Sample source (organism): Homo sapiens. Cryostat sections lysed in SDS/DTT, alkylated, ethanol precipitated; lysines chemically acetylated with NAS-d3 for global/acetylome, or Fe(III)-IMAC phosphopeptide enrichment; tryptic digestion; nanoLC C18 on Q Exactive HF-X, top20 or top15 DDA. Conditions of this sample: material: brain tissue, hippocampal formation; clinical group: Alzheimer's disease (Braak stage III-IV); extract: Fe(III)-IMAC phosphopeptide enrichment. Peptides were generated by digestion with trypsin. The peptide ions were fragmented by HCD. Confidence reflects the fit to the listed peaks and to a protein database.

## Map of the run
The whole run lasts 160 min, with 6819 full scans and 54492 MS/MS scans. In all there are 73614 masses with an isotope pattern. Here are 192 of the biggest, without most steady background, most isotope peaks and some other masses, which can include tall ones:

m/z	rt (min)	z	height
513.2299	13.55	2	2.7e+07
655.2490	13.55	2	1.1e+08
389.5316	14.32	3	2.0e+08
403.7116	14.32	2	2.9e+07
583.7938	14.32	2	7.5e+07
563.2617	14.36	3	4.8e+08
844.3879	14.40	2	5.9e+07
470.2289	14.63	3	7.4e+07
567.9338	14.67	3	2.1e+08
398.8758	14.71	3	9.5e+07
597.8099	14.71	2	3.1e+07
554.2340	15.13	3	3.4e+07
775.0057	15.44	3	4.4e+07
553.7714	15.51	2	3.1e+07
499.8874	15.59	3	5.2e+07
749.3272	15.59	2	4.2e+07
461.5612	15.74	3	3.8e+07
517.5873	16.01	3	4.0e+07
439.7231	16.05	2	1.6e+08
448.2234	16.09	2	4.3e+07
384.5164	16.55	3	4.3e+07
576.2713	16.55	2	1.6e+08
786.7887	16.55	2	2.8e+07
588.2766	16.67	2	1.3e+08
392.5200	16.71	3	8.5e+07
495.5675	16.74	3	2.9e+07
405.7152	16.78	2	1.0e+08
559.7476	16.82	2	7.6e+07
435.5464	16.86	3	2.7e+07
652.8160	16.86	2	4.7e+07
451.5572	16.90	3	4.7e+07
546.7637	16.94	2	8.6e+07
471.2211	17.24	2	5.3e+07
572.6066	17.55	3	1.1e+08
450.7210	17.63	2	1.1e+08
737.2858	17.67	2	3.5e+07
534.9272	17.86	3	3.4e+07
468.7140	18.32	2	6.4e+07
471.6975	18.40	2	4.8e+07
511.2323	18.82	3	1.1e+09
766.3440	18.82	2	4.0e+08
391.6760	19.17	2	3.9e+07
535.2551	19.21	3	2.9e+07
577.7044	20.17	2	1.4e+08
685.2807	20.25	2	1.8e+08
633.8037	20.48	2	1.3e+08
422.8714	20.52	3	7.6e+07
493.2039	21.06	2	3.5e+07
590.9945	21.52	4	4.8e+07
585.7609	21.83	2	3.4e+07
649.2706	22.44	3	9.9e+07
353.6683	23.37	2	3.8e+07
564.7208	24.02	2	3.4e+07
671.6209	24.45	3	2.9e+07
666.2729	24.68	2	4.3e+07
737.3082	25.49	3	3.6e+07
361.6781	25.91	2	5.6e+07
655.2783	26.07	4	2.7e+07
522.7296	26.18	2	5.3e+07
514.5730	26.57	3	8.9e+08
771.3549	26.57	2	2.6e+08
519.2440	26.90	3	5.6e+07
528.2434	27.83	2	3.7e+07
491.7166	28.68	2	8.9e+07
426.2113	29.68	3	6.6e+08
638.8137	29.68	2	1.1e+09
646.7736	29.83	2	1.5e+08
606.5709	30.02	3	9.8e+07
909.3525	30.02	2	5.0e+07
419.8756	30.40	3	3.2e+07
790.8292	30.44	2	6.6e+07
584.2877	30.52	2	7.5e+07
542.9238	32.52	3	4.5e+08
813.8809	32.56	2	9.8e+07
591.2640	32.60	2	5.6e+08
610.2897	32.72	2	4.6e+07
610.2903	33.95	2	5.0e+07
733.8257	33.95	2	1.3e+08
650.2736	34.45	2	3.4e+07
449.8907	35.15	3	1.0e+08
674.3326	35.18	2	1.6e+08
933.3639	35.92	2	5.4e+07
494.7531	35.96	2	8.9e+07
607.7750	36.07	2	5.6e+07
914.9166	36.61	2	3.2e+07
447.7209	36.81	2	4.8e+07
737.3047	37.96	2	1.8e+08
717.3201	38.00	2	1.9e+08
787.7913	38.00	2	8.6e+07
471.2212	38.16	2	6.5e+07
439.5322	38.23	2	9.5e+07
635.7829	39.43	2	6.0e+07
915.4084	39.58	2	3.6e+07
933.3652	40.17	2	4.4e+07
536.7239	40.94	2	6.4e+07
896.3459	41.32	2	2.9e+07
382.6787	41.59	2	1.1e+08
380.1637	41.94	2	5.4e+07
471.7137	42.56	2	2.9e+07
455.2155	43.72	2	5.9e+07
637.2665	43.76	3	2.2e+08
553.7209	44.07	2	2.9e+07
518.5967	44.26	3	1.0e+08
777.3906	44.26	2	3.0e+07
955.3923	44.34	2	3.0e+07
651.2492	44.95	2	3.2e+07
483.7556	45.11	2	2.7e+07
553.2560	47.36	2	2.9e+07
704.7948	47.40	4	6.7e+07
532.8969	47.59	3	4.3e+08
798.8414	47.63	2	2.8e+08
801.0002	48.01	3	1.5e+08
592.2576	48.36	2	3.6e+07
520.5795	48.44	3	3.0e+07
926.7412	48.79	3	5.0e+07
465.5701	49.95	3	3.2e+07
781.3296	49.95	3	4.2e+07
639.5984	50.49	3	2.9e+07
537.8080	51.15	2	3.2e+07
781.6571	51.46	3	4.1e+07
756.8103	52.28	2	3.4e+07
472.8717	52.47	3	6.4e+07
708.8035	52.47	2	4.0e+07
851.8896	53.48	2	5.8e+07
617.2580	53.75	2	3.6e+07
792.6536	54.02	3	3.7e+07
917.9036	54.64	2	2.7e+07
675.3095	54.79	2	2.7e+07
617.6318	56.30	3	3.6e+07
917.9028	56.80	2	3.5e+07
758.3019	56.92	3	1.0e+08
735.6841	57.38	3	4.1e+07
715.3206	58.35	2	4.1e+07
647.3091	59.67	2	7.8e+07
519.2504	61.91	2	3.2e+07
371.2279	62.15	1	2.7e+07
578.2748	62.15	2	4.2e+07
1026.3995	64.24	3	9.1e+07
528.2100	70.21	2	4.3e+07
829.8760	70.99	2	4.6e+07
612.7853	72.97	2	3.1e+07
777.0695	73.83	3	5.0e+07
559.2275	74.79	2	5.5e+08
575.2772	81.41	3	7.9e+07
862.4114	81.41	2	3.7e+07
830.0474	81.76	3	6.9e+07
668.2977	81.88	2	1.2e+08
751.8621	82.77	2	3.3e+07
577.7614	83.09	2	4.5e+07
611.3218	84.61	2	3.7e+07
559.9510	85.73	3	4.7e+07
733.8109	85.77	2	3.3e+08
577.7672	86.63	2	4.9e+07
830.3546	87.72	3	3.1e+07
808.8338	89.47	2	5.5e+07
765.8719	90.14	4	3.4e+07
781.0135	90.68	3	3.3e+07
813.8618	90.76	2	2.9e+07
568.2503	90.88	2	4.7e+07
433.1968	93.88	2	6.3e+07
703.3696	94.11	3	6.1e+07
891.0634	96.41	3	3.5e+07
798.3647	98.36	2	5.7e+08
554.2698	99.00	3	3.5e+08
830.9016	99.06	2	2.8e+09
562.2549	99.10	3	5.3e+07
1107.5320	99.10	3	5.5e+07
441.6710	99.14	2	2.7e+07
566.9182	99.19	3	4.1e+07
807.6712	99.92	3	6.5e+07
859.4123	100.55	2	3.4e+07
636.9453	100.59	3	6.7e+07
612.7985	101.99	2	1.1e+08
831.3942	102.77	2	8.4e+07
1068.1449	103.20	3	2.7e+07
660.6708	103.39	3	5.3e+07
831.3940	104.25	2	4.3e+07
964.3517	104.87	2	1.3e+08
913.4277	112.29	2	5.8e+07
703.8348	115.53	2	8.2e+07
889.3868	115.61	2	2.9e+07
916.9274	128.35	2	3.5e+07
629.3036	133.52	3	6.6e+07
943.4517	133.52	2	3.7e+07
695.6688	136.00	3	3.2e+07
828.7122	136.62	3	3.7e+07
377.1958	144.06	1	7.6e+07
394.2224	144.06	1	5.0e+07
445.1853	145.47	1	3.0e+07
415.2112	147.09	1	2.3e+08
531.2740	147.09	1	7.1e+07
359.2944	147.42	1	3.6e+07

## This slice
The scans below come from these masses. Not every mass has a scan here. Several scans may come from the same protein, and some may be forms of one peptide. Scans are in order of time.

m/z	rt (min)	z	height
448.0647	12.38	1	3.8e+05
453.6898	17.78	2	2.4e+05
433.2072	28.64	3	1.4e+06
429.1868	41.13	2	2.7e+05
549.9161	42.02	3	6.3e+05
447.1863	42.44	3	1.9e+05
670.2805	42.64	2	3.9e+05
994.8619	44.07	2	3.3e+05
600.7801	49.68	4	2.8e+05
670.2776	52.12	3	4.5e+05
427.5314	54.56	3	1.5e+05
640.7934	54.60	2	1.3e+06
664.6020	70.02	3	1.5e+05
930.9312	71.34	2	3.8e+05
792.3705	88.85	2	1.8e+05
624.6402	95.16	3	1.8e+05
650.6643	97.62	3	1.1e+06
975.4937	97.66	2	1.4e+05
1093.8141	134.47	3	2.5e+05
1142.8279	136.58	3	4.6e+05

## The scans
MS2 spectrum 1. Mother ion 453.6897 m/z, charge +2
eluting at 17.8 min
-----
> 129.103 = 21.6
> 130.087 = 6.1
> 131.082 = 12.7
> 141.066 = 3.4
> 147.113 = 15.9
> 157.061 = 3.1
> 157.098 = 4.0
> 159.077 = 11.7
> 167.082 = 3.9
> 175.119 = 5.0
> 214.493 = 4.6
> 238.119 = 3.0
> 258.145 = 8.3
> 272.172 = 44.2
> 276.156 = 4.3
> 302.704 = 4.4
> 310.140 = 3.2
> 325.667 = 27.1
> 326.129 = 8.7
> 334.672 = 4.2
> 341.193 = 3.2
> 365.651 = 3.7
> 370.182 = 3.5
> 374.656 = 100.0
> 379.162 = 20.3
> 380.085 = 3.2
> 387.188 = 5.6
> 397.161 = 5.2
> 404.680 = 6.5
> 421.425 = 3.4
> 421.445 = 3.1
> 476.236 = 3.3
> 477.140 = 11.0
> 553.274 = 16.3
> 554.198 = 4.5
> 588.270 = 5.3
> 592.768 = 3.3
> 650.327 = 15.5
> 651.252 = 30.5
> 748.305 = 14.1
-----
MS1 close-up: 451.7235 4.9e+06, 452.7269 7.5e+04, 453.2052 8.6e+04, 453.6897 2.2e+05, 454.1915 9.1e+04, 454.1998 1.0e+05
Interpretation: ASPPDS(+79.97)PR
Estimated confidence: 99%
Source protein: Regulating synaptic membrane exocytosis protein 1 (RIMS1, Q86UR5)
Annotated peaks:
131.082,a2
141.066,b2-H2O
159.077,b2
175.119,y1
238.119,b3-H2O
272.172,y2
310.140,internal PPD
325.667,y6-H3PO4++
326.129,y5++
341.193,y3-H3PO4
365.651,y6-H2O++
374.656,y6++
380.085,internal PDS(+79.97)
477.140,internal PPDS(+79.97)
553.274,y5-H3PO4
554.198,y4
650.327,y6-H3PO4
651.252,y5
748.305,y6

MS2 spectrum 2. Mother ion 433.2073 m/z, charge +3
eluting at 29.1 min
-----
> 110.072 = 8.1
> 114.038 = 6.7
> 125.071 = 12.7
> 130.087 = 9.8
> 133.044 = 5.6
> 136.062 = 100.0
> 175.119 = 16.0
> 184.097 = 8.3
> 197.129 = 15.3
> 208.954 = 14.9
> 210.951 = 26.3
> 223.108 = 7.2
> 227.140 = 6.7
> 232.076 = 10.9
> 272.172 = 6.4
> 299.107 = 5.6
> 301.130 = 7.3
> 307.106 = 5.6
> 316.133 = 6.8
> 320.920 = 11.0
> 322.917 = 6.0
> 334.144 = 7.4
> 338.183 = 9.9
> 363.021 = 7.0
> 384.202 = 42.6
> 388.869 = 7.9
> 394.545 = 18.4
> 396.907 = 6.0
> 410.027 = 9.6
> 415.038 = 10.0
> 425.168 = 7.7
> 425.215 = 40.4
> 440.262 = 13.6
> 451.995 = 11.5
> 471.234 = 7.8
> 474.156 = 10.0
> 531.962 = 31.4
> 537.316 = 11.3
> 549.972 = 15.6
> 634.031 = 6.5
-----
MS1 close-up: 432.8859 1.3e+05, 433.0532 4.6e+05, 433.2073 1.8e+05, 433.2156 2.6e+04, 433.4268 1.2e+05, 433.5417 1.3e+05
Interpretation: QLTNHS(+79.97)PPAPR
Estimated confidence: 80%
Lower-ranked matches: QLT(+79.97)NHSPPAPR, 5%
Source protein: Regulating synaptic membrane exocytosis protein 1 (RIMS1, Q86UR5)
Annotated peaks for the leading candidate:
110.072,H immonium
175.119,y1
272.172,y2
440.262,y4
537.316,y5

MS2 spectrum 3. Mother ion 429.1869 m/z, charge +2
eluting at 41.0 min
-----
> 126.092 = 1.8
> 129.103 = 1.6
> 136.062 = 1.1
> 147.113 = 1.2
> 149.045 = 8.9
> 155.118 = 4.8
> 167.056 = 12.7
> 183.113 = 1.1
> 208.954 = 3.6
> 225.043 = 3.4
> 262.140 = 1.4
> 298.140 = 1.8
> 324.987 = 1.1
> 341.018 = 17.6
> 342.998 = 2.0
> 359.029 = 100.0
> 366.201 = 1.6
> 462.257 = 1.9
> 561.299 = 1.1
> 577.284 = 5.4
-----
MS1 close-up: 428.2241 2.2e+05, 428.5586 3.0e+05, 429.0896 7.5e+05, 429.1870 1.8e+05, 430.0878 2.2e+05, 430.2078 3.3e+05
Interpretation: S(+79.97)LDSLDK
Estimated confidence: 65%
Lower-ranked matches: LS(+79.97)DTVDK, 15%; S(+79.97)LDSIDK, 10%
Source protein: Protein furry homolog (FRY, Q5TBA9) (or a close relative), if the peptide is right
Annotated peaks for the leading candidate:
129.103,y1-H2O
147.113,y1
183.113,b2-H3PO4
262.140,y2
298.140,b3-H3PO4
462.257,y4
577.284,y5

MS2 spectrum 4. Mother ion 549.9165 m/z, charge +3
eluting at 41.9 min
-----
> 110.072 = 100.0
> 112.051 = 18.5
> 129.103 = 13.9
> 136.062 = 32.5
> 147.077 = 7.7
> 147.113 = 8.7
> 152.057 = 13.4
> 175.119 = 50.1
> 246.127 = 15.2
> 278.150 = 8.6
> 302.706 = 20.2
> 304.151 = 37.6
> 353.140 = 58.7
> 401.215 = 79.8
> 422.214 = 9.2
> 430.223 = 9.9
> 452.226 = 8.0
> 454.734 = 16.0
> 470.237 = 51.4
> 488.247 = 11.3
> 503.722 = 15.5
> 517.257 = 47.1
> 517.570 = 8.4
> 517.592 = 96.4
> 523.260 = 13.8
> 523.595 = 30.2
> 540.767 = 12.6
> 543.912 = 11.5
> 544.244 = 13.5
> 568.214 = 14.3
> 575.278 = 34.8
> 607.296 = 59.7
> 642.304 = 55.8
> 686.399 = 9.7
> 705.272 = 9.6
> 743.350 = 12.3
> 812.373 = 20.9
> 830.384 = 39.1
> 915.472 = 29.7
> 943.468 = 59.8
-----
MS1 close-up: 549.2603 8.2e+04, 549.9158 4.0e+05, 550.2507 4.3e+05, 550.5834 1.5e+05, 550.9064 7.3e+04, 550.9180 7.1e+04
Interpretation: C(+57.02)LRPDTSLHS(+79.97)PER
Estimated confidence: 99%
Source protein: Regulating synaptic membrane exocytosis protein 1 (RIMS1, Q86UR5)
Annotated peaks:
110.072,H immonium
175.119,y1
246.127,a2
304.151,y5-H3PO4++
353.140,y5++
401.215,y3
430.223,b3
454.734,y8-H3PO4++
470.237,y4-H3PO4
503.722,y8++
517.257,prec-H3PO4+++
540.767,b9++
543.912,prec-H2O+++
544.244,prec-NH3+++
568.214,y4
575.278,b10-H3PO4++
607.296,y5-H3PO4
642.304,b5
705.272,y5
743.350,b6
812.373,b7-H2O
830.384,b7
915.472,a8
943.468,b8

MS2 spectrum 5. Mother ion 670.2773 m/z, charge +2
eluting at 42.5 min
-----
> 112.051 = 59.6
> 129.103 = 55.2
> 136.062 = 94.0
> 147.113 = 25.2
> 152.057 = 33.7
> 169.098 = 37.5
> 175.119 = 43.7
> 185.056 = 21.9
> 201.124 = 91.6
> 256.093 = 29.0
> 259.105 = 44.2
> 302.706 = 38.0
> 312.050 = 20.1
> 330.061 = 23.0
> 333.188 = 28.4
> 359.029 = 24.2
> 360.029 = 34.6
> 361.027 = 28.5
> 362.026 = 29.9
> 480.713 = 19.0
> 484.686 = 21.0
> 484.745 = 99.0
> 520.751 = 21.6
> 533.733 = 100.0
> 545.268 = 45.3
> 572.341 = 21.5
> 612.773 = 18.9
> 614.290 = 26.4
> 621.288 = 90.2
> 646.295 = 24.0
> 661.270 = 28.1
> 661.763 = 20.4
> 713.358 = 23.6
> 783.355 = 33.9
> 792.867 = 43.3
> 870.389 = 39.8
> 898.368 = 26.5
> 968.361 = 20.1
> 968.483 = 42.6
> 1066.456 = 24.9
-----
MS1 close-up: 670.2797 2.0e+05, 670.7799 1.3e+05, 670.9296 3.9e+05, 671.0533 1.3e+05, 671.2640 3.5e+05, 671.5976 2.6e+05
Interpretation: SNGLSHS(+79.97)WSER
Estimated confidence: 85%
Lower-ranked matches: SNGLSHSWS(+79.97)ER, 10%
Source protein: Disintegrin and metalloproteinase domain-containing protein 22 (ADAM22, Q9P0K1)
Annotated peaks for the leading candidate:
175.119,y1
185.056,b2-NH3
259.105,b3
484.686,y7++
520.751,y9-H3PO4++
621.288,prec-H3PO4++
646.295,y5-H3PO4
661.270,prec-H2O++
661.763,prec-NH3++
783.355,y6-H3PO4
870.389,y7-H3PO4
968.361,y7

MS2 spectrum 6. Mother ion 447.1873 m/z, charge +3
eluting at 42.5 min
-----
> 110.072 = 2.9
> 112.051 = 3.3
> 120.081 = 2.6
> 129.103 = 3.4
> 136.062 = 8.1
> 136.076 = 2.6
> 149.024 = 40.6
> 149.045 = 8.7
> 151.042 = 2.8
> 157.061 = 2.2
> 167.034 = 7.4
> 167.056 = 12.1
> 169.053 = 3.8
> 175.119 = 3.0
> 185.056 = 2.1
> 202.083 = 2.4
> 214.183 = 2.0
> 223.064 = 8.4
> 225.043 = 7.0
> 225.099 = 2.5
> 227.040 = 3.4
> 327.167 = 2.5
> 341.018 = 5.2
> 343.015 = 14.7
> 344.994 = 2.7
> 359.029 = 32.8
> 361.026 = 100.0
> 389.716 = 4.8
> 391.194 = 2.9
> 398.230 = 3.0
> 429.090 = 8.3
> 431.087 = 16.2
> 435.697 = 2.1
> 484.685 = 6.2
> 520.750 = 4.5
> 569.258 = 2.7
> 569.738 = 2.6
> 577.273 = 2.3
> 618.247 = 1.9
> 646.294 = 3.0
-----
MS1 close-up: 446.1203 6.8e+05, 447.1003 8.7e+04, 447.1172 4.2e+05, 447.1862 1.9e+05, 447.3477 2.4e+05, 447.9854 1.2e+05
Interpretation: SNGLSHS(+79.97)WSER
Estimated confidence: 55%
Lower-ranked matches: SNGLS(+79.97)HSWSER, 35%
Source protein: Disintegrin and metalloproteinase domain-containing protein 22 (ADAM22, Q9P0K1)
Annotated peaks for the leading candidate:
110.072,H immonium
175.119,y1
185.056,b2-NH3
202.083,b2
391.194,y3
435.697,y7-H3PO4++
484.685,y7++
520.750,y9-H3PO4++
569.738,y9++
577.273,y4
618.247,y10-NH3++
646.294,y5-H3PO4

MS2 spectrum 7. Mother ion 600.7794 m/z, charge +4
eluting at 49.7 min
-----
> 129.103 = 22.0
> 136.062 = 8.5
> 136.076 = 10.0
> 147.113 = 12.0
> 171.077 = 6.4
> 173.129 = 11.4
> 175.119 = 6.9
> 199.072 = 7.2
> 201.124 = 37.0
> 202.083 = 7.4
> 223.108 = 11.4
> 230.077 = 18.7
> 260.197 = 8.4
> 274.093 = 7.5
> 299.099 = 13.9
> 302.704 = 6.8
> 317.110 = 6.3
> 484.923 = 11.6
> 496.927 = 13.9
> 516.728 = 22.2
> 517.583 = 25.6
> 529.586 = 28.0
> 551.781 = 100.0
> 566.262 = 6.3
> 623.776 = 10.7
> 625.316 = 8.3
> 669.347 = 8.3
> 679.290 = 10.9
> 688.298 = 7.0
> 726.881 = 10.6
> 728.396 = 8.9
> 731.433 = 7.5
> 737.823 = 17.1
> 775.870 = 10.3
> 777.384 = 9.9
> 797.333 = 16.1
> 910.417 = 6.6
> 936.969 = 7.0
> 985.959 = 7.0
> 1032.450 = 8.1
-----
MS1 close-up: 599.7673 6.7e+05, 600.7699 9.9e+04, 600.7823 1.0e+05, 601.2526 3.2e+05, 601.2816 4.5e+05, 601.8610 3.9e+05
Interpretation: NDSLSSDQSESVRPS(+79.97)PPKPHR
Estimated confidence: 65%
Lower-ranked matches: NDSLSSDQSES(+79.97)VRPSPPKPHR, 20%; other, 15%
Source protein: Regulating synaptic membrane exocytosis protein 1 (RIMS1, Q86UR5)
Annotated peaks for the leading candidate:
175.119,y1
202.083,a2
230.077,b2
299.099,b3-H2O
317.110,b3
669.347,y11++
728.396,y13-H3PO4++
731.433,y6
777.384,y13++
936.969,y17-H3PO4++
985.959,y17++

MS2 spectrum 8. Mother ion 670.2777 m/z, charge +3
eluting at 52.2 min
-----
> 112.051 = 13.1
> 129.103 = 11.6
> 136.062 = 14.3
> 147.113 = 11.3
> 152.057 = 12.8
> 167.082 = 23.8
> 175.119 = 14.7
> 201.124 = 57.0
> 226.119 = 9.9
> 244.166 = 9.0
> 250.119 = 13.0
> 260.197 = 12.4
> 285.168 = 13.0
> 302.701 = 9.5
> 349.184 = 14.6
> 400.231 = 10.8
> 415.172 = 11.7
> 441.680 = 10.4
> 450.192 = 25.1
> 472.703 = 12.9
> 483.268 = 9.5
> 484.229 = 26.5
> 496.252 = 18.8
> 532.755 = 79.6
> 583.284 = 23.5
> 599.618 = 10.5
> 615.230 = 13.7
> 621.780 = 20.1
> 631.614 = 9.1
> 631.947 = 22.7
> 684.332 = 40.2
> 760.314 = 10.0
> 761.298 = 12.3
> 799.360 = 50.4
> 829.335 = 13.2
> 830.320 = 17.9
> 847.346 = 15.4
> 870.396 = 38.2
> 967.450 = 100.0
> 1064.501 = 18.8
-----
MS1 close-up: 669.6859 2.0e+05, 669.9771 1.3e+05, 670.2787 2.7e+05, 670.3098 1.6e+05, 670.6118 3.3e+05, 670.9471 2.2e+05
Interpretation: QRS(+79.97)PTQS(+79.97)PPADTSFSSR
Estimated confidence: 85%
Lower-ranked matches: QRS(+79.97)PT(+79.97)QSPPADTSFSSR, 10%; QRSPT(+79.97)QS(+79.97)PPADTSFSSR, 5%
Source protein: Regulating synaptic membrane exocytosis protein 1 (RIMS1, Q86UR5)
Annotated peaks for the leading candidate:
175.119,y1
285.168,b2
349.184,y3
472.703,b8-H3PO4++
484.229,y9++
496.252,y4
532.755,y10++
583.284,y5
684.332,y6
760.314,b6-H2O
761.298,b6-NH3
799.360,y7
847.346,b7-H3PO4
870.396,y8
967.450,y9
1064.501,y10

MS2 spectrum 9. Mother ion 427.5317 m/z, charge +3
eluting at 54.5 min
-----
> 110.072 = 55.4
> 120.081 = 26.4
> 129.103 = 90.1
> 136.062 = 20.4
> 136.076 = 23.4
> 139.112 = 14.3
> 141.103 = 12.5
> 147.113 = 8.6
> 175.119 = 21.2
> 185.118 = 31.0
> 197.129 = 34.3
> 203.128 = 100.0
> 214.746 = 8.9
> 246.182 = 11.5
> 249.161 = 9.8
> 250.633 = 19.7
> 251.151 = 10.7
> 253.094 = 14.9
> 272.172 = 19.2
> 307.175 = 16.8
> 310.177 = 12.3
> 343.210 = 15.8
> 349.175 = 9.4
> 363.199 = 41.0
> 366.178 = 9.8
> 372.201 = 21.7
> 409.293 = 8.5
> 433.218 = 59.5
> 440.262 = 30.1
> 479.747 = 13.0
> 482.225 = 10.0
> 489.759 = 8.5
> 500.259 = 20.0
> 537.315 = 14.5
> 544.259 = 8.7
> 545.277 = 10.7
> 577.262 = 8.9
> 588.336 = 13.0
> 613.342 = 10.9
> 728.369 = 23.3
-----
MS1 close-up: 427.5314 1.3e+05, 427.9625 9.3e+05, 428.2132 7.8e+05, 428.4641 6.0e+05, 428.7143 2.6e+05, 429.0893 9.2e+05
Interpretation: (-17.03)-QLTNHS(+79.97)PPAPR
Estimated confidence: 99%
Source protein: Regulating synaptic membrane exocytosis protein 1 (RIMS1, Q86UR5)
Annotated peaks:
110.072,H immonium
175.119,y1
197.129,a2
272.172,y2
343.210,y3
372.201,y7-H3PO4++
440.262,y4
479.747,y9-H3PO4++
537.315,y5
Likely interfering peptide: SKEEQELHDIHSTR, 4+, precursor 427.96. Ions: y3 363.199, y4 500.259, y5 613.342, y6 728.369

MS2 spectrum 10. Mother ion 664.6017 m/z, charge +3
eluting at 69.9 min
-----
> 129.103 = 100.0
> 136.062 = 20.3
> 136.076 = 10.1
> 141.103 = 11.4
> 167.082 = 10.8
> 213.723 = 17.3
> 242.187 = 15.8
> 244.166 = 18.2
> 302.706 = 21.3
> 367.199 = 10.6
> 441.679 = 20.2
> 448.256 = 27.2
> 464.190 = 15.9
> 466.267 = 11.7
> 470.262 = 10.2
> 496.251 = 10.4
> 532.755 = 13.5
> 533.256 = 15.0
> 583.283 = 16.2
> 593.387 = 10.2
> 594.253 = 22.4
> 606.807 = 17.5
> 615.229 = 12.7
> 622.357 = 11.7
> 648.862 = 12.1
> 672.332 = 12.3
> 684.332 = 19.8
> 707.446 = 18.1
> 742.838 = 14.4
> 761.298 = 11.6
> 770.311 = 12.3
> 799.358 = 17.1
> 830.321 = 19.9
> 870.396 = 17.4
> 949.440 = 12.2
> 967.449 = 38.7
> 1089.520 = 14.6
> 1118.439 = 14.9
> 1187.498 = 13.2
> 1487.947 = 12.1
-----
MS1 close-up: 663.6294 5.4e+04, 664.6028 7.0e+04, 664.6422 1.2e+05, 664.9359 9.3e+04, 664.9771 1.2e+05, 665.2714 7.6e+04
Against scan 8, this peptide measures about 17.03 Da lighter. Shared peaks include scan 8's y4, y5, y6, y7, y8, y9 and y10++.
Interpretation: (-17.03)-QRS(+79.97)PTQS(+79.97)PPADTSFSSR
Estimated confidence: 85%
Lower-ranked matches: (-17.03)-QRSPT(+79.97)QS(+79.97)PPADTSFSSR, 10%
Source protein: Regulating synaptic membrane exocytosis protein 1 (RIMS1, Q86UR5)
Annotated peaks for the leading candidate:
464.190,b8-H3PO4++
496.251,y4
532.755,y10++
533.256,y10++ 13C
583.283,y5
615.229,b5-H2O
684.332,y6
761.298,b6
799.358,y7
830.321,b7-H3PO4
870.396,y8
949.440,y9-H2O
967.449,y9

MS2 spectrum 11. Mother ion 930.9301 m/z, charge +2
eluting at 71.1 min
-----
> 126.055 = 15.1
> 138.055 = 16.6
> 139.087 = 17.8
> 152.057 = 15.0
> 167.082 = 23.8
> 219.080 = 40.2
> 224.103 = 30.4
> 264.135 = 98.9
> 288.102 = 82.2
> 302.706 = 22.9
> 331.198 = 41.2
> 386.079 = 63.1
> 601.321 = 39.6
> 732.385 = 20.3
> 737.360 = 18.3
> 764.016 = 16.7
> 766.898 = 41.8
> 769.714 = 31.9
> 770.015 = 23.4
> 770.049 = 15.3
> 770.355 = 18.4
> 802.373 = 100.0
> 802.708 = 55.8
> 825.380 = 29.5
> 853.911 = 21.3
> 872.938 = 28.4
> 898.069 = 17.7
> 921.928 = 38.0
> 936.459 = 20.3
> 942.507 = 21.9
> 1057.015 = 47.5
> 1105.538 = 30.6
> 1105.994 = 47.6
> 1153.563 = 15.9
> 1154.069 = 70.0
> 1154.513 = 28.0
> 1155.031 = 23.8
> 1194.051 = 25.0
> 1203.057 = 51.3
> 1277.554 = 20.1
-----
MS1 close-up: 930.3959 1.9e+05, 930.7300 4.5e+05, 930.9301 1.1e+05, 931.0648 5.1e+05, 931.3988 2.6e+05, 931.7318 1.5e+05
Interpretation: ETS(+79.97)PISSHPVTWQPSK
Estimated confidence: 80%
Lower-ranked matches: other, 20%
Source protein: Regulating synaptic membrane exocytosis protein 1 (RIMS1, Q86UR5), if the peptide is right
Annotated peaks:
331.198,y3
732.385,y13++
766.898,y14-H3PO4++
921.928,prec-H2O++
942.507,y8

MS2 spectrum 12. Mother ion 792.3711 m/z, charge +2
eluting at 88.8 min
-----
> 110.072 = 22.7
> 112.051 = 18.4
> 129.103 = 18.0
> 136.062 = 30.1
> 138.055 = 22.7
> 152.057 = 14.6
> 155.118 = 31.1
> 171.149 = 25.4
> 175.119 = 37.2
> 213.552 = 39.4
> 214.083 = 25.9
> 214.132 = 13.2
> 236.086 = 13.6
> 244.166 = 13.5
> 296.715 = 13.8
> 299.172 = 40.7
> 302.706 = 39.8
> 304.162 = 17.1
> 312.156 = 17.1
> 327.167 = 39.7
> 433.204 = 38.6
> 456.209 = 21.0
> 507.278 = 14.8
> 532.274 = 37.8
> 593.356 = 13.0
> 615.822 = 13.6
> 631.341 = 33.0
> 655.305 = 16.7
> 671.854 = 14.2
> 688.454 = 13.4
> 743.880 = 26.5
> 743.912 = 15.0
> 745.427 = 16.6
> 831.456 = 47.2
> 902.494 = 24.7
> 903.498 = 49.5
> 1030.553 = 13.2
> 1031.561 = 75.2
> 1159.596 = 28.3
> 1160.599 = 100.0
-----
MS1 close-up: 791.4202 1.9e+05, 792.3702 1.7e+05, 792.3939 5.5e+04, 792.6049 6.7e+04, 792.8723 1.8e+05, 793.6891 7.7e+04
Interpretation: SGS(+79.97)IEQASLVVEER
Estimated confidence: 70%
Lower-ranked matches: S(+79.97)GSIEQASLVVEER, 30%
Source protein: Regulating synaptic membrane exocytosis protein 1 (RIMS1, Q86UR5)
Annotated peaks for the leading candidate:
175.119,y1
214.083,b3-H3PO4
304.162,y2
327.167,b4-H3PO4
433.204,y3
456.209,b5-H3PO4
532.274,y4
631.341,y5
655.305,b7-H3PO4
831.456,y7
902.494,y8
1030.553,y9
1159.596,y10

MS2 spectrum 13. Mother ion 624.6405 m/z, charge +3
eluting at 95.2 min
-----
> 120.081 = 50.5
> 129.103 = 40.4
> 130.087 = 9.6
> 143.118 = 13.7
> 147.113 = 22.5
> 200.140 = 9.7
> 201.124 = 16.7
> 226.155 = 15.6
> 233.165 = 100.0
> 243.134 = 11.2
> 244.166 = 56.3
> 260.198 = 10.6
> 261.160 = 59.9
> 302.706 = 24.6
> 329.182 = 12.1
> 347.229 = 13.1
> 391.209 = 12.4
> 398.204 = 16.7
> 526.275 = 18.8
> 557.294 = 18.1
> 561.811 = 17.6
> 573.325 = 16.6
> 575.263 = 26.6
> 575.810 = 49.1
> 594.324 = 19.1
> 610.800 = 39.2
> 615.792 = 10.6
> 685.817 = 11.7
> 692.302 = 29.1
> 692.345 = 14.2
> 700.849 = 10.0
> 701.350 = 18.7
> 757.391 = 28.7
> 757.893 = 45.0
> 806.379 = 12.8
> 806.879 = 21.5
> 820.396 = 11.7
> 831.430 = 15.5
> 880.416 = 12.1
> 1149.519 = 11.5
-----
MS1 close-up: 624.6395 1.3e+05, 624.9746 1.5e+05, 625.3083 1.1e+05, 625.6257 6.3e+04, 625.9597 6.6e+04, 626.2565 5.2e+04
Interpretation: LFLEGEKESVS(+79.97)PESLK
Estimated confidence: 65%
Lower-ranked matches: LFLEGEKES(+79.97)VSPESLK, 20%
Source protein: Synaptotagmin-4 (SYT4, Q9H2B2)
Annotated peaks for the leading candidate:
120.081,F immonium
129.103,y1-H2O
130.087,y1-NH3
147.113,y1
233.165,a2
260.198,y2
261.160,b2
347.229,y3
573.325,y5
700.849,y13-H3PO4++
757.391,y14-H3PO4++
757.893,y14-H3PO4++ 13C
806.379,y14++
806.879,y14++ 13C

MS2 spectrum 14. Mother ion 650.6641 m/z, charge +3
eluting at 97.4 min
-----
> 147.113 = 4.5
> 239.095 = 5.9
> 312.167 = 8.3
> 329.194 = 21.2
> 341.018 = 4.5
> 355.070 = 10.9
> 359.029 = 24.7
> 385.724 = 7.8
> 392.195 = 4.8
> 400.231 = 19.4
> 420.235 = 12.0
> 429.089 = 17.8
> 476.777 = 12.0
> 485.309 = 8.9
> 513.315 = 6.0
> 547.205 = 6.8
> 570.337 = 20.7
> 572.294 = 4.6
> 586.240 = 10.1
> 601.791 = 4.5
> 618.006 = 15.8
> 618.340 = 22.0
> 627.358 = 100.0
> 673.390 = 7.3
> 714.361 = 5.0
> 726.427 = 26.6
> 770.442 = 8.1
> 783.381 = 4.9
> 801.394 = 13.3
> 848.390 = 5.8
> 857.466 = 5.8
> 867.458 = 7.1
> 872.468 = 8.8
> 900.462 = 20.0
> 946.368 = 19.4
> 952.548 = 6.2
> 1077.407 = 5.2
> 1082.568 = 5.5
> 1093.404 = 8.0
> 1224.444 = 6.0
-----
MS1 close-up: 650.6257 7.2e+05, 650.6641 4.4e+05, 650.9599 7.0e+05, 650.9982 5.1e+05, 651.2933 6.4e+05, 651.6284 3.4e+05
Interpretation: MERPSISVIS(+79.97)PTSPGALK
Estimated confidence: 90%
Source protein: Regulating synaptic membrane exocytosis protein 1 (RIMS1, Q86UR5)
Annotated peaks:
147.113,y1
385.724,y8++
392.195,b7-H2O++
420.235,y9-H3PO4++
476.777,y10-H3PO4++
485.309,y5
618.006,prec-H3PO4+++
618.340,prec-H3PO4+++ 13C
673.390,y7
714.361,b6
770.442,y8
783.381,b7-H2O
801.394,b7
872.468,a8
900.462,b8
952.548,y10-H3PO4
1082.568,b10-H3PO4

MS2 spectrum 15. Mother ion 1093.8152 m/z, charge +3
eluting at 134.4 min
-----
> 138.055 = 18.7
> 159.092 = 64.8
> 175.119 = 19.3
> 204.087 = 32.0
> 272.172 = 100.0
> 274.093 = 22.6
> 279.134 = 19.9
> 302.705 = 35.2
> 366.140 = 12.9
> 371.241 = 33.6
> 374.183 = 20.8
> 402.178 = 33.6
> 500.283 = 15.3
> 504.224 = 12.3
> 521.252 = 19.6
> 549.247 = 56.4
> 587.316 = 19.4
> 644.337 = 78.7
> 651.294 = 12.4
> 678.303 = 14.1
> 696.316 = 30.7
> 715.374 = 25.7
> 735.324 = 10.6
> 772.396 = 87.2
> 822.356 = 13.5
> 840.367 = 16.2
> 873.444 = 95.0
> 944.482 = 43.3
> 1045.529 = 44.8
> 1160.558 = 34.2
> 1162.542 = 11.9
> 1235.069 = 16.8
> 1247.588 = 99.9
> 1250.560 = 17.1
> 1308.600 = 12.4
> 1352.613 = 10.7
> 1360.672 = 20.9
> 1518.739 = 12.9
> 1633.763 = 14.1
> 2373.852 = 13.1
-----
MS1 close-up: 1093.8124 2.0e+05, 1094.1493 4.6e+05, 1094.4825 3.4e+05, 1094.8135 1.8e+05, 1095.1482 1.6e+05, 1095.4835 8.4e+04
Interpretation: SGAWFFGSGPQQTS(+79.97)QDGTLSDTATGAGSEVPR
Estimated confidence: 60%
Lower-ranked matches: SGAWFFGSGPQQT(+79.97)SQDGTLSDTATGAGSEVPR, 35%
Source protein: Regulating synaptic membrane exocytosis protein 1 (RIMS1, Q86UR5)
Annotated peaks for the leading candidate:
159.092,W immonium
175.119,y1
272.172,y2
371.241,y3
374.183,a4
402.178,b4
500.283,y4
521.252,a5
549.247,b5
587.316,y5
644.337,y6
678.303,b6-H2O
696.316,b6
715.374,y7
735.324,b7-H2O
772.396,y8
822.356,b8-H2O
840.367,b8
873.444,y9
944.482,y10
1045.529,y11
1160.558,y12
1247.588,y13
1250.560,b12
1360.672,y14
1518.739,y16
1633.763,y17

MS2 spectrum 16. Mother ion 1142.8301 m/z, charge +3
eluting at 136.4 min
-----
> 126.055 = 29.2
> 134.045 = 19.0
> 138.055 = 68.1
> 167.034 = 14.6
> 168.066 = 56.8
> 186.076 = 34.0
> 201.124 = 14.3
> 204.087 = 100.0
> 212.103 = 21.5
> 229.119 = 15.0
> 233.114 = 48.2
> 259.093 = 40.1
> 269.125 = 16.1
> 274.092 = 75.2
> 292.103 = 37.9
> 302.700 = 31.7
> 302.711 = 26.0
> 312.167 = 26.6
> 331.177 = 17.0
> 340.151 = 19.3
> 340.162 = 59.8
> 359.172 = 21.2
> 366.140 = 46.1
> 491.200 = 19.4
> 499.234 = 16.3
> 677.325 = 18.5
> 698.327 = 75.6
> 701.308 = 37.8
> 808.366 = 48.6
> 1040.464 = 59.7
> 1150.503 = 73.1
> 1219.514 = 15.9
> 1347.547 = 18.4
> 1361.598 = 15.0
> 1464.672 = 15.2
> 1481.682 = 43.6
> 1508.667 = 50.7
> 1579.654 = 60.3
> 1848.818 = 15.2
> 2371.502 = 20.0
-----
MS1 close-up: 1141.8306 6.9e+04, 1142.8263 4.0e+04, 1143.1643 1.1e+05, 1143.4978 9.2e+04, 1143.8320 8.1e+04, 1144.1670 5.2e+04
Interpretation: LYQSAGGMPGGMPGGFPGGGAPPSGGASS(+79.97)GPTIEEVD
Estimated confidence: 35%
Lower-ranked matches: LYQSAGGMPGGMPGGFPGGGAPPSGGAS(+79.97)SGPTIEEVD, 30%; LYQSAGGMPGGMPGGFPGGGAPPSGGASSGPT(+79.97)IEEVD, 15%; LYQSAGGMPGGMPGGFPGGGAPPS(+79.97)GGASSGPTIEEVD, 5%
Source protein: Heat shock cognate 71 kDa protein (HSPA8, P11142)
Annotated peaks for the leading candidate:
134.045,y1
212.103,internal PGG
233.114,y2
269.125,internal PGGG
340.162,internal PGGGA
359.172,internal PGGF
491.200,y4
677.325,b7
808.366,b8
1150.503,b12
1361.598,b15
1481.682,y16-H3PO4
1508.667,b16
1579.654,y16

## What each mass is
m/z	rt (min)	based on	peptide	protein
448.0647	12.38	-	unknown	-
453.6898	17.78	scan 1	ASPPDS(+79.97)PR	RIMS1
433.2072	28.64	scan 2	QLTNHS(+79.97)PPAPR (site uncertain)	RIMS1
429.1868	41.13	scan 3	S(+79.97)LDSLDK (uncertain)	FRY (or a close relative), if the peptide is right
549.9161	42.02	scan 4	C(+57.02)LRPDTSLHS(+79.97)PER	RIMS1
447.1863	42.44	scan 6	SNGLSHS(+79.97)WSER (site uncertain)	ADAM22
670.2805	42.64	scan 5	SNGLSHS(+79.97)WSER (site uncertain)	ADAM22
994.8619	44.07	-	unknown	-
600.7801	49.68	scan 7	NDSLSSDQSESVRPS(+79.97)PPKPHR (site uncertain)	RIMS1
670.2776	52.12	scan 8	QRS(+79.97)PTQS(+79.97)PPADTSFSSR (site uncertain)	RIMS1
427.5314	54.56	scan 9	(-17.03)-QLTNHS(+79.97)PPAPR	RIMS1
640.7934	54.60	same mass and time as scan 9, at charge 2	(-17.03)-QLTNHS(+79.97)PPAPR	RIMS1
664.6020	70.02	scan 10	(-17.03)-QRS(+79.97)PTQS(+79.97)PPADTSFSSR (site uncertain)	RIMS1
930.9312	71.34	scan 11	ETS(+79.97)PISSHPVTWQPSK (uncertain)	RIMS1, if the peptide is right
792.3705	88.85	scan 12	SGS(+79.97)IEQASLVVEER (site uncertain)	RIMS1
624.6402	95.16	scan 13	LFLEGEKESVS(+79.97)PESLK (site uncertain)	SYT4
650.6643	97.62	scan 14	MERPSISVIS(+79.97)PTSPGALK	RIMS1
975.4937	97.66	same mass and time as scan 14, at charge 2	MERPSISVIS(+79.97)PTSPGALK	RIMS1
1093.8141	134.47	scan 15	SGAWFFGSGPQQTS(+79.97)QDGTLSDTATGAGSEVPR (site uncertain)	RIMS1
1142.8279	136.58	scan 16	LYQSAGGMPGGMPGGFPGGGAPPSGGASS(+79.97)GPTIEEVD (site uncertain)	HSPA8

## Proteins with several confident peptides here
- Scans 1, 2, 4, 7, 8, 9, 10, 12, 14 and 15: 8 peptides of Regulating synaptic membrane exocytosis protein 1 (RIMS1, Q86UR5). These scans cover residues 175-206, 419-426, 443-453, 498-518, 719-736, 1119-1131, 1250-1266 and 1278-1291 of its 1692 residues. Scan 11 may belong here too.